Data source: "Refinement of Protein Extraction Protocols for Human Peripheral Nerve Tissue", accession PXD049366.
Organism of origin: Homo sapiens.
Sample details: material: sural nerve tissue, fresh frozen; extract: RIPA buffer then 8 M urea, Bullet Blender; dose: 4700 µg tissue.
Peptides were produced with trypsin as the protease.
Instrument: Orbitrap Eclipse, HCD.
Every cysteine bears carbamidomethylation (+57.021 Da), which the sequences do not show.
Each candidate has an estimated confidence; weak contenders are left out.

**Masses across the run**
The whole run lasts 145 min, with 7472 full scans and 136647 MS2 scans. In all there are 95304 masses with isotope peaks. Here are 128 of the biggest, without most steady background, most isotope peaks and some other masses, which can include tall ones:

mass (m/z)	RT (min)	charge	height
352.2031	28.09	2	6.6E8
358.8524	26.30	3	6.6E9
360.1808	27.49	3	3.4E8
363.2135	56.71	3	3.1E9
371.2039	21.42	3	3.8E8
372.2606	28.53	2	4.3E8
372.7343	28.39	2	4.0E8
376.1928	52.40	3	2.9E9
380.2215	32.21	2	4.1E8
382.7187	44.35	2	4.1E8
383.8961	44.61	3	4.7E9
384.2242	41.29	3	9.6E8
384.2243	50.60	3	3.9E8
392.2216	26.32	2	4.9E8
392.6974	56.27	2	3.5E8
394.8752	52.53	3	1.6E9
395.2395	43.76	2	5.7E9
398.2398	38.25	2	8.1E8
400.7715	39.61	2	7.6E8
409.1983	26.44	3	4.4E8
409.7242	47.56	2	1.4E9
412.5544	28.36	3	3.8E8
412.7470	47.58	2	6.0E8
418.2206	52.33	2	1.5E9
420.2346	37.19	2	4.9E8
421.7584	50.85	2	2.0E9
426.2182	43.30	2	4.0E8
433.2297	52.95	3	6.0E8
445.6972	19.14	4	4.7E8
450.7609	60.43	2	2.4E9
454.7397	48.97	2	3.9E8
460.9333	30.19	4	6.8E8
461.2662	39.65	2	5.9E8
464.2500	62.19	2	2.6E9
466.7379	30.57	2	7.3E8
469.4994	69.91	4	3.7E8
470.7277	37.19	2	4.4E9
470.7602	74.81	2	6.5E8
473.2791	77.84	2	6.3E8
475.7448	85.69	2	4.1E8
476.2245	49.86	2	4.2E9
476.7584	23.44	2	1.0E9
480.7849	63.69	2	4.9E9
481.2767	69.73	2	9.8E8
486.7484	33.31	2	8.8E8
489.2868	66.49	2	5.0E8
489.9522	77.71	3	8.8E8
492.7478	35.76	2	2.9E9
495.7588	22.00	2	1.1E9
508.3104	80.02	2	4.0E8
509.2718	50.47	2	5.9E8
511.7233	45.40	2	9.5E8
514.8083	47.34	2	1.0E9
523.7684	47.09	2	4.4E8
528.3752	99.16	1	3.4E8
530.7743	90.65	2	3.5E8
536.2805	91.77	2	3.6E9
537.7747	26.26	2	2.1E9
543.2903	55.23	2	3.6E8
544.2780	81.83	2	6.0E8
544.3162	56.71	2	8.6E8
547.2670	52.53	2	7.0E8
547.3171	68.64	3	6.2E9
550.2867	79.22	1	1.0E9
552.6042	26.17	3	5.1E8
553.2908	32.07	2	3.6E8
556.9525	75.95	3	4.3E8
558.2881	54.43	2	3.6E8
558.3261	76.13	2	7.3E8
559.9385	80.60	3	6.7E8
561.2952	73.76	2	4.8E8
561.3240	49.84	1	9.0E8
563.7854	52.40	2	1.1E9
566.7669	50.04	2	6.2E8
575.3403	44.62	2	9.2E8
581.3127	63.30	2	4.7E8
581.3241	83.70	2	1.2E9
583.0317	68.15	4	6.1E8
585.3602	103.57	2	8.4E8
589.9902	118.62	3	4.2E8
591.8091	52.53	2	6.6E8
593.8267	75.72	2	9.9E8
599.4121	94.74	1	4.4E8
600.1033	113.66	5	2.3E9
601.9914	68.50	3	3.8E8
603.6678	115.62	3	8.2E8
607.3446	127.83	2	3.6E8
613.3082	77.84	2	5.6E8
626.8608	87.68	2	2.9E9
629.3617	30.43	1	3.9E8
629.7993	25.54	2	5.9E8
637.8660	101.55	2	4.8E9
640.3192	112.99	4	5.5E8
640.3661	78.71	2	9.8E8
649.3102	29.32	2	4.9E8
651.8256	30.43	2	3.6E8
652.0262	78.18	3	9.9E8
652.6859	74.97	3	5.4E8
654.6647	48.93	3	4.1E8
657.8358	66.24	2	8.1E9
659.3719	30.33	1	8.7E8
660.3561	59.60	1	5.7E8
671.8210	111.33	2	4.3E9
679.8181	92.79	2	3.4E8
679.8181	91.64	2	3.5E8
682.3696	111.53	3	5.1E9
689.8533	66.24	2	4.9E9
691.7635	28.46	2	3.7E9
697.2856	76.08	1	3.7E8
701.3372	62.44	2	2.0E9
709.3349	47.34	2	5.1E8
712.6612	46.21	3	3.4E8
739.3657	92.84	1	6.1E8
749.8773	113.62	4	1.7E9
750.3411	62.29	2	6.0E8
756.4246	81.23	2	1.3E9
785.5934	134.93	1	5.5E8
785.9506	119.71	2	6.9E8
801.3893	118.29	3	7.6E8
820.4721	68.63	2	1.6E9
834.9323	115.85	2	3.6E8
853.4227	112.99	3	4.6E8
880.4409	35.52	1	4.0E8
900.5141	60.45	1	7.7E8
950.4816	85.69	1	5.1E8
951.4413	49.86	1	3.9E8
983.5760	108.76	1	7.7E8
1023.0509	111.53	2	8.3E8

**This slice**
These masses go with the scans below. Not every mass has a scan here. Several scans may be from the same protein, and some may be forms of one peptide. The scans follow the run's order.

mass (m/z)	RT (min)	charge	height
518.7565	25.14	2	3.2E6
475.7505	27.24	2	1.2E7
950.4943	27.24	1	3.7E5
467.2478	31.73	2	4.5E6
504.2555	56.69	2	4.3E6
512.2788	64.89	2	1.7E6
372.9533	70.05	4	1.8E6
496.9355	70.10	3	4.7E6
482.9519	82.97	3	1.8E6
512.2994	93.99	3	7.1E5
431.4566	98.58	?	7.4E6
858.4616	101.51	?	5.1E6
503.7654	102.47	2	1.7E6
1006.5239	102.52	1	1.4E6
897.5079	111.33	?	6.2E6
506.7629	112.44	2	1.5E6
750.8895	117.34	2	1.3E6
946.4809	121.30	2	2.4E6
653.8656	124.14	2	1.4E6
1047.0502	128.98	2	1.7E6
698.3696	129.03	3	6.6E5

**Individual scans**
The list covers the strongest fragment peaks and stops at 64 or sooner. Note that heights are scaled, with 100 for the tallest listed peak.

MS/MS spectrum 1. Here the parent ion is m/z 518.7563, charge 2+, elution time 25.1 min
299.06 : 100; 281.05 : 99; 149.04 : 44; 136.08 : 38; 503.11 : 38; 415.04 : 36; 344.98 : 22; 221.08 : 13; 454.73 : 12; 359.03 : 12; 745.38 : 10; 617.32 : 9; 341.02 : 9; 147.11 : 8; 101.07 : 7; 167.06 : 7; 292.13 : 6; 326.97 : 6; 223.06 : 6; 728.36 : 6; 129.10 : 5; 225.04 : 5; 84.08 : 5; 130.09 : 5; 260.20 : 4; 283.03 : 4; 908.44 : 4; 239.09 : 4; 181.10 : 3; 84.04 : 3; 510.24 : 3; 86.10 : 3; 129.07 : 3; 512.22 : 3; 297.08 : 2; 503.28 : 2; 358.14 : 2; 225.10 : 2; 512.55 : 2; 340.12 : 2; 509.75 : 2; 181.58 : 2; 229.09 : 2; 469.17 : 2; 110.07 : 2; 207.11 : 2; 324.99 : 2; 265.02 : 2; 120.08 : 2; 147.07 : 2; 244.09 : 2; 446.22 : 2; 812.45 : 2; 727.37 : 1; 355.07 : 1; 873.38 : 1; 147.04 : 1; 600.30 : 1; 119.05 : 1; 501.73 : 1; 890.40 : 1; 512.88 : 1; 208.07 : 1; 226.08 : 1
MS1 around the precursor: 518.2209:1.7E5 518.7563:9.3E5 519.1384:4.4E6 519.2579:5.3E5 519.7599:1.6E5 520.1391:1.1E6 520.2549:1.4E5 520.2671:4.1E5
Rank 1: GAYQNNEIK, probability 99%
Interpreted peaks:
84.04: immonium E-H2O
84.08: immonium K-NH3
86.10: immonium L/I
101.07: a2
129.07: b2
129.10: y1-H2O
130.09: y1-NH3
136.08: immonium Y
147.11: y1
260.20: y2
292.13: b3
340.12: internal NNE-H2O
358.14: internal NNE
446.22: y7-NH3 2+
454.73: y7 2+
503.28: y4
509.75: precursor-H2O 2+
510.24: precursor-NH3 2+
600.30: y5-NH3
617.32: y5
727.37: y6-H2O
728.36: y6-NH3
745.38: y6
873.38: b8-NH3
890.40: b8
908.44: y7

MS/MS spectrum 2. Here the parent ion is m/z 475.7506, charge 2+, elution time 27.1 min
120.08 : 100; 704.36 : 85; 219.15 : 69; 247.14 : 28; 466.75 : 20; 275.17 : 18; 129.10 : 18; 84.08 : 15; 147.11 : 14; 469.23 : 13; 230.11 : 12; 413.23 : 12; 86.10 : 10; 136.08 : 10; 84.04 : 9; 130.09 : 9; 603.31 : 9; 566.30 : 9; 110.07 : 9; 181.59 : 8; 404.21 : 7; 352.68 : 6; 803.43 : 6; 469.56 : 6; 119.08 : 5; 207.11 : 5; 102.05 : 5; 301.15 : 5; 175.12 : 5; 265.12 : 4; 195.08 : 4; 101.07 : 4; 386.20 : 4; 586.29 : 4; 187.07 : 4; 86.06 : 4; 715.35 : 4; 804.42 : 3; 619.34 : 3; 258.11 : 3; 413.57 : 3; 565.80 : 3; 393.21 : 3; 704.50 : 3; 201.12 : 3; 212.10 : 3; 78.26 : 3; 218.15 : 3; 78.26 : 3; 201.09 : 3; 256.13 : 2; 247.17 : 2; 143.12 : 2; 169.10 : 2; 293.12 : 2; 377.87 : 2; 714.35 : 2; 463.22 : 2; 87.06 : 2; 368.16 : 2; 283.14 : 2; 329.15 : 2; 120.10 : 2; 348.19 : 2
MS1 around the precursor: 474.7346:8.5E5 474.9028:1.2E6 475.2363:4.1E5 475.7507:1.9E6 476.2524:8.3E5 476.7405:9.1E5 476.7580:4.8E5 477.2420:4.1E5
Rank 1: FVTQAEGAK, probability 99%
Interpreted peaks:
84.04: immonium E-H2O
84.08: immonium K-NH3
101.07: immonium Q
102.05: immonium E
120.08: immonium F
129.10: y1-H2O
130.09: y1-NH3
147.11: y1
187.07: internal EG
201.09: internal AE
201.12: y2-NH3
212.10: internal TQ-H2O
218.15: y2
219.15: a2
230.11: internal TQ
247.14: b2
258.11: internal AEG
275.17: y3
283.14: internal TQA-H2O
301.15: internal TQA
329.15: internal QAE
348.19: b3
352.68: y7 2+
386.20: y4-H2O
393.21: y8-H2O 2+
404.21: y4
466.75: precursor-H2O 2+
586.29: y6-NH3
603.31: y6
704.36: y7
803.43: y8

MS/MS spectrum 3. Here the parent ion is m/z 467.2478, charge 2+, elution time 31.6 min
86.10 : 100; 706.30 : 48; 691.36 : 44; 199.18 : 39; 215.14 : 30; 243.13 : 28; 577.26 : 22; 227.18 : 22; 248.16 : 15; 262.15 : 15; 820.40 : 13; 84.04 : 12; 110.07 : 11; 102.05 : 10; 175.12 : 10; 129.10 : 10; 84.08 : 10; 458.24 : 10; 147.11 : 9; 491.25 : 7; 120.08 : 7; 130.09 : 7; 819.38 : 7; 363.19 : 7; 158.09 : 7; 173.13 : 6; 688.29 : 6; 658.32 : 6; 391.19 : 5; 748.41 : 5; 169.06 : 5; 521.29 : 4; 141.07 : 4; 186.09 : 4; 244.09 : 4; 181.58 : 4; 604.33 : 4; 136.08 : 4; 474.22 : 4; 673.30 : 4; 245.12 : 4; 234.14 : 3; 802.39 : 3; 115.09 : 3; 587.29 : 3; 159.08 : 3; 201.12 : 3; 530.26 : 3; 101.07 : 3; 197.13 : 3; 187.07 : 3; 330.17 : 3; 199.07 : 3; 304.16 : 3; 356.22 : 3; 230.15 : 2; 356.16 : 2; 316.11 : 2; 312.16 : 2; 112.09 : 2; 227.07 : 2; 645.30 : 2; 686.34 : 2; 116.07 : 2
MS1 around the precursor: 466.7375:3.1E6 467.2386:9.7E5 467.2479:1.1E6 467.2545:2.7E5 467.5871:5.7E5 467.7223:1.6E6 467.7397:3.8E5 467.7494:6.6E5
Rank 1: LESLQDTK, probability 99%
Interpreted peaks:
84.04: immonium E-H2O
84.08: immonium K-NH3
86.10: immonium L/I
101.07: immonium Q
102.05: immonium E
129.10: y1-H2O
130.09: y1-NH3
147.11: y1
173.13: internal SL-CO
201.12: internal SL
215.14: a2
230.15: y2-H2O
243.13: b2
244.09: internal QD
248.16: y2
312.16: b3-H2O
330.17: b3
363.19: y3
458.24: precursor-H2O 2+
474.22: y4-NH3
491.25: y4
604.33: y5
686.34: b6
691.36: y6

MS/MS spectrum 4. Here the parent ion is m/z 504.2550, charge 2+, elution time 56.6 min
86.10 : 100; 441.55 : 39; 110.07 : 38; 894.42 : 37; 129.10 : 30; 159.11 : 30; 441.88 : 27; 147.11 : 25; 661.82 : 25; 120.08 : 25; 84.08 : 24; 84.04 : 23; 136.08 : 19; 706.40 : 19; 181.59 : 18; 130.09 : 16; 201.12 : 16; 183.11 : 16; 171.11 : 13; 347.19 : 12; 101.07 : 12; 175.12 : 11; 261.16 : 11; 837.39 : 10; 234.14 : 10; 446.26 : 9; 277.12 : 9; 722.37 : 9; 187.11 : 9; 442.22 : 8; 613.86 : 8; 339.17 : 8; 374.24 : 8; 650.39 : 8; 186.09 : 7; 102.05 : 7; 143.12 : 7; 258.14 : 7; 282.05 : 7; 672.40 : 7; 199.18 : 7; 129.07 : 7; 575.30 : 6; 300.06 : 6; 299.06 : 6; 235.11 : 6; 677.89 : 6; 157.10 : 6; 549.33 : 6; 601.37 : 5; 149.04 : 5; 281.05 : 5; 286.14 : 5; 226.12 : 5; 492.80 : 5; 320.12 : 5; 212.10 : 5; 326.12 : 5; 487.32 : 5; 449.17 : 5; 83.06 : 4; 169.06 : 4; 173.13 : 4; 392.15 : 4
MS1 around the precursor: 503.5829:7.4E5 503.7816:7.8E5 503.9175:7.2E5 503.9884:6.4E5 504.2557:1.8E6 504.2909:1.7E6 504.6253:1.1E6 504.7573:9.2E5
Rank 1: IGDFEVAEK, probability 99%
Interpreted peaks:
84.04: immonium E-H2O
84.08: immonium K-NH3
86.10: immonium L/I
102.05: immonium E
120.08: immonium F
129.10: y1-H2O
130.09: y1-NH3
143.12: a2
147.11: y1
171.11: b2
258.14: a3
286.14: b3
320.12: internal GDF
347.19: y3
392.15: internal DFE
446.26: y4
449.17: internal GDFE
575.30: y5
722.37: y6
837.39: y7
894.42: y8

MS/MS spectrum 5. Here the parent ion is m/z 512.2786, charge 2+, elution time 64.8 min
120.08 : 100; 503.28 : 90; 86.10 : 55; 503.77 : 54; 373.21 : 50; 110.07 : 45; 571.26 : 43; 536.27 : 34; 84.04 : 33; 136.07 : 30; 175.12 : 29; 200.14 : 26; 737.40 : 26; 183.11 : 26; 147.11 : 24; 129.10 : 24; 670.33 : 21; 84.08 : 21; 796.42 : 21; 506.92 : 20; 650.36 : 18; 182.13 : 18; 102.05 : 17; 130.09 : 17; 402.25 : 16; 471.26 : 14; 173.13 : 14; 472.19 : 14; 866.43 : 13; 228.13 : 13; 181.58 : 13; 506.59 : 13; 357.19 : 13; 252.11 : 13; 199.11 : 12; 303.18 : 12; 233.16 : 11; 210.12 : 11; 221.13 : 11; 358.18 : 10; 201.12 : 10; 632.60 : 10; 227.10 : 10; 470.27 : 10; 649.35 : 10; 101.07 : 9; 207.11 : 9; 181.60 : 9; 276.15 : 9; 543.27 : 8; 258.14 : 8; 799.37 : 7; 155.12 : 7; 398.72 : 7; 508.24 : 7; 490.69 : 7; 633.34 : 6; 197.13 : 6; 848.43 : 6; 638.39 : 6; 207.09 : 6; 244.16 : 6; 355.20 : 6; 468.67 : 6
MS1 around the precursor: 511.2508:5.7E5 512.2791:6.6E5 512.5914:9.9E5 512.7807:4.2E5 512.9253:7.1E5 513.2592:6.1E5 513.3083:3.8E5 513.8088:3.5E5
Rank 1: QVFLYPEK, probability 99%
Interpreted peaks:
84.04: immonium E-H2O
84.08: immonium K-NH3
86.10: immonium L/I
101.07: a1
102.05: immonium E
120.08: immonium F
129.10: y1-H2O
130.09: y1-NH3
136.07: immonium Y
147.11: y1
199.11: internal PE-CO
200.14: a2
210.12: b2-H2O
227.10: internal PE
228.13: b2
258.14: y2-H2O
276.15: y2
355.20: y3-H2O
357.19: b3-H2O
358.18: b3-NH3
373.21: y3
398.72: y6 2+
470.27: b4-H2O
471.26: b4-NH3
536.27: y4
633.34: b5-H2O
649.35: y5
796.42: y6
Probably co-isolated: HNYGVVESFTVQR (3+, m/z 512.59): y1 175.12, b2 252.11, y2 303.18, y3 402.25, b4 472.19, b5 571.26, y5 650.36, b6 670.33, y6 737.40, b7 799.37, y7 866.43

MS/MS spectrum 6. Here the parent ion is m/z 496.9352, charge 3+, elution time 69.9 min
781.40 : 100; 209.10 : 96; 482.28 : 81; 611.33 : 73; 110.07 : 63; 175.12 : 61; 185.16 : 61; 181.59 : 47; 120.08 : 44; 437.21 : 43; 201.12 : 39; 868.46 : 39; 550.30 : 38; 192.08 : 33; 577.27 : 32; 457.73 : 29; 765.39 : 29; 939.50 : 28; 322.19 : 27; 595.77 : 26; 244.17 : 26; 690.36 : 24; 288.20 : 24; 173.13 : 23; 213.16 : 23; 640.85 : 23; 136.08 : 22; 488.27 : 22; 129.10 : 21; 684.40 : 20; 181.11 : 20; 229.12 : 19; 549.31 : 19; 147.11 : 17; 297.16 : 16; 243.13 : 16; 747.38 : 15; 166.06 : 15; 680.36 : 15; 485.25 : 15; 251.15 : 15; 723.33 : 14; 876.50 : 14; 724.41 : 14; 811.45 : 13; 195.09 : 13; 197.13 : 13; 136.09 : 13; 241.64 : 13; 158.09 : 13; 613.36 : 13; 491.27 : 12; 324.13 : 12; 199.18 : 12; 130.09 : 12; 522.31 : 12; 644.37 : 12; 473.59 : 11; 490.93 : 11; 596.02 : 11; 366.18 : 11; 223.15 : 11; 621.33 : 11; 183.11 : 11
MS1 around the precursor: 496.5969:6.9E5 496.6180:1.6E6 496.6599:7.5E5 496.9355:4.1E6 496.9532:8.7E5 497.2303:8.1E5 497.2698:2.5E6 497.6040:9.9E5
Rank 1: AHLDIAGSLEGHLR, probability 99%
Interpreted peaks:
110.07: immonium H
158.09: y1-NH3
173.13: internal SL-CO
175.12: y1
181.11: a2
183.11: internal SL-H2O
195.09: internal GH
201.12: internal SL
209.10: b2
223.15: internal HL-CO
229.12: internal LD
241.64: y4 2+
243.13: internal LE
251.15: internal HL
288.20: y2
297.16: y5-H2O 2+
322.19: b3
324.13: internal EGH
366.18: internal HLD
437.21: b4
482.28: y4
490.93: precursor-H2O 3+
491.27: precursor-H2O 3+ iso1
522.31: a5
550.30: b5
611.33: y5
621.33: b6
640.85: y12 2+
724.41: y6
747.38: b8-H2O
765.39: b8
811.45: y7
868.46: y8
939.50: y9

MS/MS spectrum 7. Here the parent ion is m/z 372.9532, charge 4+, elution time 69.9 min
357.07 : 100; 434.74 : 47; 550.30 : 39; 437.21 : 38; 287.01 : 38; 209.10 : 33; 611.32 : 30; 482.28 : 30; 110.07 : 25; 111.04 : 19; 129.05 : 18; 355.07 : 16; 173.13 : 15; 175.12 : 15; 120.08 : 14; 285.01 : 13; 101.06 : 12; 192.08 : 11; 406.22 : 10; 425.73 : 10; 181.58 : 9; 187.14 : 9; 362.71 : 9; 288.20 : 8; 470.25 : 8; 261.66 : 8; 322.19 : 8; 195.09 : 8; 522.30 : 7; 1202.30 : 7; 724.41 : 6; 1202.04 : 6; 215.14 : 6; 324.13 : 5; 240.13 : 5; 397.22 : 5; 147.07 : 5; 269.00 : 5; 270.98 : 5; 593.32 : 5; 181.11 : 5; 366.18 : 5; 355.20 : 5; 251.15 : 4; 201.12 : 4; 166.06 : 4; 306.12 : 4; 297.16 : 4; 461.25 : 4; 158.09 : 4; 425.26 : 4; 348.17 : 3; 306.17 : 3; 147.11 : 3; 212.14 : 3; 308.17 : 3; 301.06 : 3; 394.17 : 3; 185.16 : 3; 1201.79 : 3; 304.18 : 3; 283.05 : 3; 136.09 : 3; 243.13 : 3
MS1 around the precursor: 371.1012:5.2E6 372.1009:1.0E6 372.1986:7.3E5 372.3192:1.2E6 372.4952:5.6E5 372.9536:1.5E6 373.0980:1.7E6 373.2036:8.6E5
The same neutral mass as scan 6, at another charge and at about the same time. The peaks in common include that scan's b3, b4, b5, y1, y2, y4, y5 and y6.
Rank 1: AHLDIAGSLEGHLR, probability 99%
Interpreted peaks:
110.07: immonium H
158.09: y1-NH3
173.13: internal SL-CO
175.12: y1
181.11: a2
195.09: internal GH
201.12: internal SL
209.10: b2
215.14: internal LE-CO
243.13: internal LE
251.15: internal HL
288.20: y2
297.16: y5-H2O 2+
304.18: b3-H2O
306.12: internal EGH-H2O
306.17: y5 2+
308.17: internal GHL
322.19: b3
324.13: internal EGH
362.71: y6 2+
366.18: internal HLD
397.22: y7-H2O 2+
406.22: y7 2+
425.26: y3
425.73: y8-H2O 2+
434.74: y8 2+
437.21: b4
461.25: y9-H2O 2+
470.25: y9 2+
482.28: y4
522.30: a5
550.30: b5
593.32: y5-H2O
611.32: y5
724.41: y6

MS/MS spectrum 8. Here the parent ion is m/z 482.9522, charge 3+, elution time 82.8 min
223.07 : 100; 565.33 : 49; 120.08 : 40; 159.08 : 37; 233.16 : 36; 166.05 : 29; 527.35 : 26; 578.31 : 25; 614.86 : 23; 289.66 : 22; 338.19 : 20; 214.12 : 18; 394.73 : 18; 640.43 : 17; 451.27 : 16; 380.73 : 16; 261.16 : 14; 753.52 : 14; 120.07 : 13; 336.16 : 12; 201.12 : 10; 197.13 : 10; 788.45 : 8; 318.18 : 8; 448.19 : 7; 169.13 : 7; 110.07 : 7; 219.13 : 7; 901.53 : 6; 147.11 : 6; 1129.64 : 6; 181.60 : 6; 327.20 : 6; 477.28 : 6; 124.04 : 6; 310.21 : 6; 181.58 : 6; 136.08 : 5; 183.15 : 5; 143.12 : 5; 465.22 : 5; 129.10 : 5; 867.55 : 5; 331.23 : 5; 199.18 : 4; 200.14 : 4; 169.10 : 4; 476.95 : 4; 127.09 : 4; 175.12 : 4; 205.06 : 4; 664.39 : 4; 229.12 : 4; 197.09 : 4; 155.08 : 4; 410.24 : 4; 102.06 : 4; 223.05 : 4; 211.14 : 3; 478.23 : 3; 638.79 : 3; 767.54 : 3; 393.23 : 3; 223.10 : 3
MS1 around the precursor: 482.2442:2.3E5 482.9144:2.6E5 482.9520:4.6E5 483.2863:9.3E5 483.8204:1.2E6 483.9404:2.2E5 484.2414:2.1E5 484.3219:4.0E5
Rank 1: RVHANPLLIDVVT, probability 99%
Interpreted peaks:
102.06: y1-H2O
110.07: immonium H
120.07: y1
120.08: b2-NH3 2+
201.12: y2-H2O
219.13: y2
289.66: b5 2+
338.19: b6 2+
393.23: b3
394.73: b7 2+
451.27: b8 2+
476.95: precursor-H2O 3+
477.28: precursor-NH3 3+
565.33: b10 2+
578.31: b5
614.86: b11 2+
664.39: b12 2+
788.45: b7
901.53: b8
1129.64: b10

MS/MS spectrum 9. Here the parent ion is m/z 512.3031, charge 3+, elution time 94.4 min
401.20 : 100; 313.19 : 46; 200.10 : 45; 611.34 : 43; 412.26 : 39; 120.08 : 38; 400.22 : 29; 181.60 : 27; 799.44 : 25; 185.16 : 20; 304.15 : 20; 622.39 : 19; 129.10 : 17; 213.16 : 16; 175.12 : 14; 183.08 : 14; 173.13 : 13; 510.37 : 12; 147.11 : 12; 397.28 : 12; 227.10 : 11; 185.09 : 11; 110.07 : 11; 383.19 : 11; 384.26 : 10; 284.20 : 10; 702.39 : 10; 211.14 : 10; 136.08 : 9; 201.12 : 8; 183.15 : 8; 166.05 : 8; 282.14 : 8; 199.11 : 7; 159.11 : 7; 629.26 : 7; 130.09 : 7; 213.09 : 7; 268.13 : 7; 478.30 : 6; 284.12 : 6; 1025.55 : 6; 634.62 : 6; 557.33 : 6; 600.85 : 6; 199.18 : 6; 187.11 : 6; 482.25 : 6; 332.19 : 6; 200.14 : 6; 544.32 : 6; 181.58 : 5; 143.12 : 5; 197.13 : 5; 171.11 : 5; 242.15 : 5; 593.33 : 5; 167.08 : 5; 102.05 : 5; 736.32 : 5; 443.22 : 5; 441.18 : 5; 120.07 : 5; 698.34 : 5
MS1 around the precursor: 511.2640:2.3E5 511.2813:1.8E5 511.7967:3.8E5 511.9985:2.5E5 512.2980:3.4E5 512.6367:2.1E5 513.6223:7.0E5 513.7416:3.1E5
Rank 1: LVALIPEPSAQQLR, probability 99%
Interpreted peaks:
102.05: immonium E
175.12: y1
185.16: a2
213.16: b2
284.20: b3
397.28: b4
400.22: y7 2+
510.37: b5
544.32: y4
702.39: y6
799.44: y7
1025.55: y9

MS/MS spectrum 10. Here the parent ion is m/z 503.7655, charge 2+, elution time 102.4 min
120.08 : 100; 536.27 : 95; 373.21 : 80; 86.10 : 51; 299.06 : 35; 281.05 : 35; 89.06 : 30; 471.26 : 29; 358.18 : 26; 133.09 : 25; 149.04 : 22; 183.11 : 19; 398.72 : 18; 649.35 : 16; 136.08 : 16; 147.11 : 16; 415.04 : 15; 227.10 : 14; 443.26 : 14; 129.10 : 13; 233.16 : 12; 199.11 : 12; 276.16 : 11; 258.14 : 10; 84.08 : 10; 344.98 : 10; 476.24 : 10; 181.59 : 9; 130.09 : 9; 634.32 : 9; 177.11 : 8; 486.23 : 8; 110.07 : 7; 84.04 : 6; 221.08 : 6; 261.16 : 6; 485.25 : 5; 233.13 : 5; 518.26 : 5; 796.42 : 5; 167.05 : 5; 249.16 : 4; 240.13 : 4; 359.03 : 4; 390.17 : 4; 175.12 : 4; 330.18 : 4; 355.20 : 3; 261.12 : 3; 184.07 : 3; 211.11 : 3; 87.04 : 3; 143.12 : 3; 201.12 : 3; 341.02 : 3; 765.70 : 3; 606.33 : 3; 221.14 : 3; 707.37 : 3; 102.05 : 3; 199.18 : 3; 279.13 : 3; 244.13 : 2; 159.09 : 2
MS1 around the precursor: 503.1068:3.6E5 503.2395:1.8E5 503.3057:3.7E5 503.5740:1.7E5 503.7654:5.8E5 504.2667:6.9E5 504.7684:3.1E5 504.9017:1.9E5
Compared with scan 5, this peptide measures about 17.03 Da lighter. Recurring here: scan 5's y1, y2, y3, y4, y5, y6 and y6 2+. Shifted by that mass: scan 5's b2 to 211.11.
Rank 1: [-17.0265]-QVFLYPEK, probability 99%
Interpreted peaks:
84.04: a1
84.08: immonium K-NH3
86.10: immonium L/I
102.05: immonium E
120.08: immonium F
129.10: y1-H2O
130.09: y1-NH3
136.08: immonium Y
147.11: y1
183.11: a2
199.11: internal PE-CO
211.11: b2
227.10: internal PE
233.13: internal YP-CO
233.16: internal FL-CO
258.14: y2-H2O
261.12: internal YP
261.16: internal FL
276.16: y2
330.18: a3
355.20: y3-H2O
358.18: b3
373.21: y3
390.17: internal YPE
398.72: y6 2+
443.26: a4
471.26: b4
518.26: y4-H2O
536.27: y4
606.33: a5
634.32: b5
649.35: y5
796.42: y6

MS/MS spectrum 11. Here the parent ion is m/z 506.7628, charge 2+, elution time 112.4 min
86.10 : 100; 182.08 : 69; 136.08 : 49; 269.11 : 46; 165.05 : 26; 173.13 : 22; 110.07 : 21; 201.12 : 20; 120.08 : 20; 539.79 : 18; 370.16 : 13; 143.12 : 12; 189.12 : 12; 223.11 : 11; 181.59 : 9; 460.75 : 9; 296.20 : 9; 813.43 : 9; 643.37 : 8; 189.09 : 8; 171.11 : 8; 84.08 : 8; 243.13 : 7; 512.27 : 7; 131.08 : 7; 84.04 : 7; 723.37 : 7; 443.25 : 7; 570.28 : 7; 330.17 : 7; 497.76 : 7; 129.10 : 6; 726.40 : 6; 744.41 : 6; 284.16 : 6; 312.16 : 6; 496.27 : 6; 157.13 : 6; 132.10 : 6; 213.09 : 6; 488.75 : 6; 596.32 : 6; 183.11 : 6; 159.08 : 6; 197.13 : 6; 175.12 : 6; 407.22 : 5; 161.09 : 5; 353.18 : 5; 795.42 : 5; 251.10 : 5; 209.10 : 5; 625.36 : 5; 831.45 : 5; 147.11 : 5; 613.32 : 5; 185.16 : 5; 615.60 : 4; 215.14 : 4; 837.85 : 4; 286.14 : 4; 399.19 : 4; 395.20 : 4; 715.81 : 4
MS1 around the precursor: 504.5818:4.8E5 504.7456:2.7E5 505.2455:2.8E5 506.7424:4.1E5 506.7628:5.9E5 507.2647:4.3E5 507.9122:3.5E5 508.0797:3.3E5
Rank 1: LSLESLTSY, probability 99%
Interpreted peaks:
84.04: immonium E-H2O
86.10: immonium L/I
136.08: immonium Y
161.09: internal TS-CO
173.13: a2
182.08: y1
183.11: b2-H2O
189.09: internal TS
197.13: internal LT-H2O
201.12: b2
215.14: internal LT
243.13: internal LE
251.10: y2-H2O
269.11: y2
296.20: b3-H2O
312.16: internal SLE-H2O
330.17: internal SLE
370.16: y3
443.25: b4
497.76: precursor-H2O 2+
512.27: b5-H2O
570.28: y5
625.36: b6-H2O
643.37: b6
726.40: b7-H2O
744.41: b7
813.43: b8-H2O
831.45: b8

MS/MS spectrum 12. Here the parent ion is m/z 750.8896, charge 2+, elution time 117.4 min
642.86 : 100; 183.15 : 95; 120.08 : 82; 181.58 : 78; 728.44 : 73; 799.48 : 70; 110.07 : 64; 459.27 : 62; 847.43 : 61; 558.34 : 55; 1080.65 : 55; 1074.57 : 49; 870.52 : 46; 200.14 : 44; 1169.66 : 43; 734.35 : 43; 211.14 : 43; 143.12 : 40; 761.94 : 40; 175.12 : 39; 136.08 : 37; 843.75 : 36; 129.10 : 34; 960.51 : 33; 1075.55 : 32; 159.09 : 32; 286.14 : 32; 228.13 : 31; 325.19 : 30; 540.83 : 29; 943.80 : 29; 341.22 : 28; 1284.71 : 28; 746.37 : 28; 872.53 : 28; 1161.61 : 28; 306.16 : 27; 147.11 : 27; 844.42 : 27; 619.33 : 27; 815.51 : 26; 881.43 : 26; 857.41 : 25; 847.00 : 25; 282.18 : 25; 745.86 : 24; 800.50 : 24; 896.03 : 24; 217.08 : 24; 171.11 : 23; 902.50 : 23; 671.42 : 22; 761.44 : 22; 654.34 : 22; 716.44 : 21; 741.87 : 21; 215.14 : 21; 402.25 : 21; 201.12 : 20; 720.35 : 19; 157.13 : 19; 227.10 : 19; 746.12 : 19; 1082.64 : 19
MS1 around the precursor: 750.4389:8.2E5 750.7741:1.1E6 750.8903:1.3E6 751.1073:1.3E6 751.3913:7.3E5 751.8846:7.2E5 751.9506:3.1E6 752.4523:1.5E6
Rank 1: SEPINIIDALEMR, probability 99%
Interpreted peaks:
175.12: y1
217.08: b2
286.14: a3
306.16: y2
325.19: internal PIN
341.22: internal INI
619.33: y5
642.86: y11 2+
654.34: b6
734.35: y6
741.87: precursor-H2O 2+
847.43: y7
960.51: y8
1074.57: y9
1284.71: y11

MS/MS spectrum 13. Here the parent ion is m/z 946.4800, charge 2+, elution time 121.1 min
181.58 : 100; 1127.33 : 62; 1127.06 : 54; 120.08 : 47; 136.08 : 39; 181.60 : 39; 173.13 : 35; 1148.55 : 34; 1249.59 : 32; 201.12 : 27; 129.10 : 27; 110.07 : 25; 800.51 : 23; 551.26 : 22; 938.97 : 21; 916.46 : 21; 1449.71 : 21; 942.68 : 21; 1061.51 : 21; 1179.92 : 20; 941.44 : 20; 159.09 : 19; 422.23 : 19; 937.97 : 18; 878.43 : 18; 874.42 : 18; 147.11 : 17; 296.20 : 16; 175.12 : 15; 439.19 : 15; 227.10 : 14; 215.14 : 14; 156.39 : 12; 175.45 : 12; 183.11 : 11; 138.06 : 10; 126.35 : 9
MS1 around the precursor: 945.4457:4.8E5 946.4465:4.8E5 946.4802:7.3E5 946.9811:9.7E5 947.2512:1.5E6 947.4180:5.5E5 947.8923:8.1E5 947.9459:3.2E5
Against scan 11, the neutral mass is about 879.43 Da heavier. The peaks in common include that scan's b2. Shifted by that mass: that scan's y1 to 1061.51 (y9 here), y2 to 1148.55 (y10 here), y3 to 1249.59 (y11 here), y5 to 1449.71 (y13 here).
Rank 1: LSLESLTSYFSIESSTK, probability 99%
Interpreted peaks:
120.08: immonium F
129.10: y1-H2O
136.08: immonium Y
147.11: y1
173.13: a2
183.11: b2-H2O
201.12: b2
296.20: b3-H2O
422.23: y4
551.26: y5
937.97: precursor-NH3 2+
1061.51: y9
1148.55: y10
1249.59: y11
1449.71: y13

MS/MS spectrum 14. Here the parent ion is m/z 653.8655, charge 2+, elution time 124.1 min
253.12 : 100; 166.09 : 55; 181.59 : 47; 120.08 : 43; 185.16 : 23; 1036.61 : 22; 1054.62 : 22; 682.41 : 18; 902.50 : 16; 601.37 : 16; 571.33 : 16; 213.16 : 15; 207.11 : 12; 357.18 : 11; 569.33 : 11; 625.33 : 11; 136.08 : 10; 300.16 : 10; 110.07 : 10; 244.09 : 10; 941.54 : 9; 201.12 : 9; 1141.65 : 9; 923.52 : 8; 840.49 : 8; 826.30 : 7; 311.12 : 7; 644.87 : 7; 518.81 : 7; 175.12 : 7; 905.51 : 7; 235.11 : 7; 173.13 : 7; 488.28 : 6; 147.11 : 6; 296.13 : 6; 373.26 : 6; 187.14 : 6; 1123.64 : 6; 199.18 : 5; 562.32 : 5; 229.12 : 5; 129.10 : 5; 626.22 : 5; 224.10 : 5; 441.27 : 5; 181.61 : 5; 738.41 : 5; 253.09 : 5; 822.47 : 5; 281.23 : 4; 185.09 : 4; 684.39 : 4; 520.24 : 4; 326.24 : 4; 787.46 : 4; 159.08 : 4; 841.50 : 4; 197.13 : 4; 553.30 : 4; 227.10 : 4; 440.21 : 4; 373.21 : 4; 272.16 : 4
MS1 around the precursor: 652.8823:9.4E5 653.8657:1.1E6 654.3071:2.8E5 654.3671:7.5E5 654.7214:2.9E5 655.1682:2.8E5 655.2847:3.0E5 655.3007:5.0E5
Rank 1: VLLDQLGTTISF, probability 99%
Interpreted peaks:
120.08: immonium F
159.08: internal GT
166.09: y1
173.13: internal IS-CO
185.16: a2
201.12: internal IS
213.16: b2
229.12: internal LD
235.11: y2-H2O
244.09: internal DQ
253.12: y2
272.16: internal LGT
326.24: b3
357.18: internal LDQ
373.21: internal LGTT
441.27: b4
569.33: b5
625.33: y6
644.87: precursor-H2O 2+
682.41: b6
738.41: y7
822.47: b8-H2O
840.49: b8
923.52: b9-H2O
941.54: b9
1036.61: b10-H2O
1054.62: b10
1123.64: b11-H2O
1141.65: b11

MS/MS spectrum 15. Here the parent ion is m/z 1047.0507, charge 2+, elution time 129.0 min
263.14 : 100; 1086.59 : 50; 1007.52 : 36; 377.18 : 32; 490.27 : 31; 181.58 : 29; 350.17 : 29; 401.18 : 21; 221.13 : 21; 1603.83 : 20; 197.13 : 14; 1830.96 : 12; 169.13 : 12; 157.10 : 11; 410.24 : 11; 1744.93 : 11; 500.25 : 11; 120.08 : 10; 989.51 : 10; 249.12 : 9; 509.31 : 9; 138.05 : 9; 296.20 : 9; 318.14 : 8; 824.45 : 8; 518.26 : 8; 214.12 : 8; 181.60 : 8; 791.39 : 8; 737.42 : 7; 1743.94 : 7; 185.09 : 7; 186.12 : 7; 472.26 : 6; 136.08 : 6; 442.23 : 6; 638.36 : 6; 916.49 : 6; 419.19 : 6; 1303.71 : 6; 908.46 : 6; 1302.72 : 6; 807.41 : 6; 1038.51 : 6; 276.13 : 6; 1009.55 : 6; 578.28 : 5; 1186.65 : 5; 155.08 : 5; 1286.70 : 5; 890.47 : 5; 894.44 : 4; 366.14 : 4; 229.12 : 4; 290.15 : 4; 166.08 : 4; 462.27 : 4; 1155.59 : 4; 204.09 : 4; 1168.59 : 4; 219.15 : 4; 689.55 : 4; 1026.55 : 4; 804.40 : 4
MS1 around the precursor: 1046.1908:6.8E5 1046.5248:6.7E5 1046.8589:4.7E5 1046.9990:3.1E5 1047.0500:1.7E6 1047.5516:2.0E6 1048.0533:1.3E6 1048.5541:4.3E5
Rank 1: TFQIPGYTVPVVNVEVSPF, probability 99%
Interpreted peaks:
120.08: immonium F
136.08: immonium Y
155.08: internal PG
157.10: internal SP-CO
166.08: y1
169.13: internal VP-CO
185.09: internal SP
186.12: internal VN-CO
197.13: internal VP
214.12: internal VN
221.13: a2
229.12: internal VE
249.12: b2
263.14: y2
276.13: internal FQ
296.20: internal VPV
318.14: internal PGY
350.17: y3
377.18: b3
410.24: internal PVVN
419.19: internal PGYT
442.23: internal VNVE
462.27: a4
472.26: b4-H2O
490.27: b4
509.31: internal PVVNV
518.26: internal PGYTV
578.28: y5
638.36: internal PVVNVE
791.39: y7
807.41: b7
890.47: y8
908.46: b8
989.51: b9-H2O
1007.52: b9
1086.59: y10
1286.70: y12
1302.72: b12
1603.83: y15
1743.94: b16
1830.96: b17

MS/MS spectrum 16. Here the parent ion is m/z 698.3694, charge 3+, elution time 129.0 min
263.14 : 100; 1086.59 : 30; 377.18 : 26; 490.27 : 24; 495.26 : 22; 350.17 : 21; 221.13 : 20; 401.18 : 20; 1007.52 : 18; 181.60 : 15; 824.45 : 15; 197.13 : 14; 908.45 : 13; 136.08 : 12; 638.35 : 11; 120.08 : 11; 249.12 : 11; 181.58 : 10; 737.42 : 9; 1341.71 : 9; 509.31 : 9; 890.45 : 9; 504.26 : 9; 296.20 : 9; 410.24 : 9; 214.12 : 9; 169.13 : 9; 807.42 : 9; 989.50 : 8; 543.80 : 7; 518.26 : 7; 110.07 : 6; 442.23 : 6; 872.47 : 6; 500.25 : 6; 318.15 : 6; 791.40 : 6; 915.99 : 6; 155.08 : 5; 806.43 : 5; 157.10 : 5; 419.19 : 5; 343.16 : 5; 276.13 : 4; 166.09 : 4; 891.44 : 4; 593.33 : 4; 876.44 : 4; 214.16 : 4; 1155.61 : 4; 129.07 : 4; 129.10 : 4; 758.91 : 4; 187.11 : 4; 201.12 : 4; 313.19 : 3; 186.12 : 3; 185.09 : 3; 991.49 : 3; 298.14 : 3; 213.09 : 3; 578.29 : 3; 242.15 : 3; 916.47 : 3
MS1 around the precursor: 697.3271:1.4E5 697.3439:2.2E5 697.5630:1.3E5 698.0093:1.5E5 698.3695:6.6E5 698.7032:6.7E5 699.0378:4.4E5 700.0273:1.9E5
The same neutral mass as scan 15, in a different charge state and at about the same time. Recurring here: scan 15's b9, y1, y2, y3, y5, y7, y8 and y10.
Rank 1: TFQIPGYTVPVVNVEVSPF, probability 99%
Interpreted peaks:
120.08: immonium F
136.08: immonium Y
155.08: internal PG
157.10: internal SP-CO
166.09: y1
169.13: internal VP-CO
185.09: internal SP
186.12: internal VN-CO
187.11: internal VS
197.13: internal VP
201.12: internal TV
214.12: internal VN
214.16: internal QI-CO
221.13: a2
242.15: internal QI
249.12: b2
263.14: y2
276.13: internal FQ
296.20: internal VPV
313.19: internal VVN
318.15: internal PGY
343.16: internal NVE
350.17: y3
377.18: b3
410.24: internal PVVN
419.19: internal PGYT
490.27: b4
509.31: internal PVVNV
518.26: internal PGYTV
578.29: y5
638.35: internal PVVNVE
791.40: y7
807.42: b7
872.47: y8-H2O
890.45: y8
891.44: b8-NH3
908.45: b8
989.50: b9-H2O
1007.52: b9
1086.59: y10

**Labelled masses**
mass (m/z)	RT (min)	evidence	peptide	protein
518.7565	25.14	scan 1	GAYQNNEIK	APOB
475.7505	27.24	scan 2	FVTQAEGAK	APOB
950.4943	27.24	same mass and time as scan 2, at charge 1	FVTQAEGAK	APOB
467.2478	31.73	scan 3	LESLQDTK	APOB
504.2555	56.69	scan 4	IGDFEVAEK	APOB
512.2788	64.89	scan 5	QVFLYPEK	APOB
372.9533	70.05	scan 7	AHLDIAGSLEGHLR	APOB
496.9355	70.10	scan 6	AHLDIAGSLEGHLR	APOB
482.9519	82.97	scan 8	RVHANPLLIDVVT	APOB
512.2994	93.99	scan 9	LVALIPEPSAQQLR	APOB
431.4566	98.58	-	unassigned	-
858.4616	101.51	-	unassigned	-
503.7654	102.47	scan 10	[-17.0265]-QVFLYPEK	APOB
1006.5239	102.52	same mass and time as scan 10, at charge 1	[-17.0265]-QVFLYPEK	APOB
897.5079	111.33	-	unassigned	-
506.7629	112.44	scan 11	LSLESLTSY	APOB
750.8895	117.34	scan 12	SEPINIIDALEMR	APOB
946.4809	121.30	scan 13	LSLESLTSYFSIESSTK	APOB
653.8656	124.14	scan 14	VLLDQLGTTISF	APOB
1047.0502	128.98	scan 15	TFQIPGYTVPVVNVEVSPF	APOB
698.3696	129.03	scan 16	TFQIPGYTVPVVNVEVSPF	APOB

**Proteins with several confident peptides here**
- Scans 1, 2, 3, 4, 5, 6, 7, 8, 9, 10, 11, 12, 13, 14, 15 and 16: 13 peptides of Apolipoprotein B-100 (APOB, P04114). These scans cover residues 140-147, 400-412, 414-427, 1035-1043, 1829-1837, 2031-2043, 2296-2307, 2325-2333, 2481-2488, 3245-3263, 3481-3497 and 3657-3670 of its 4563 residues.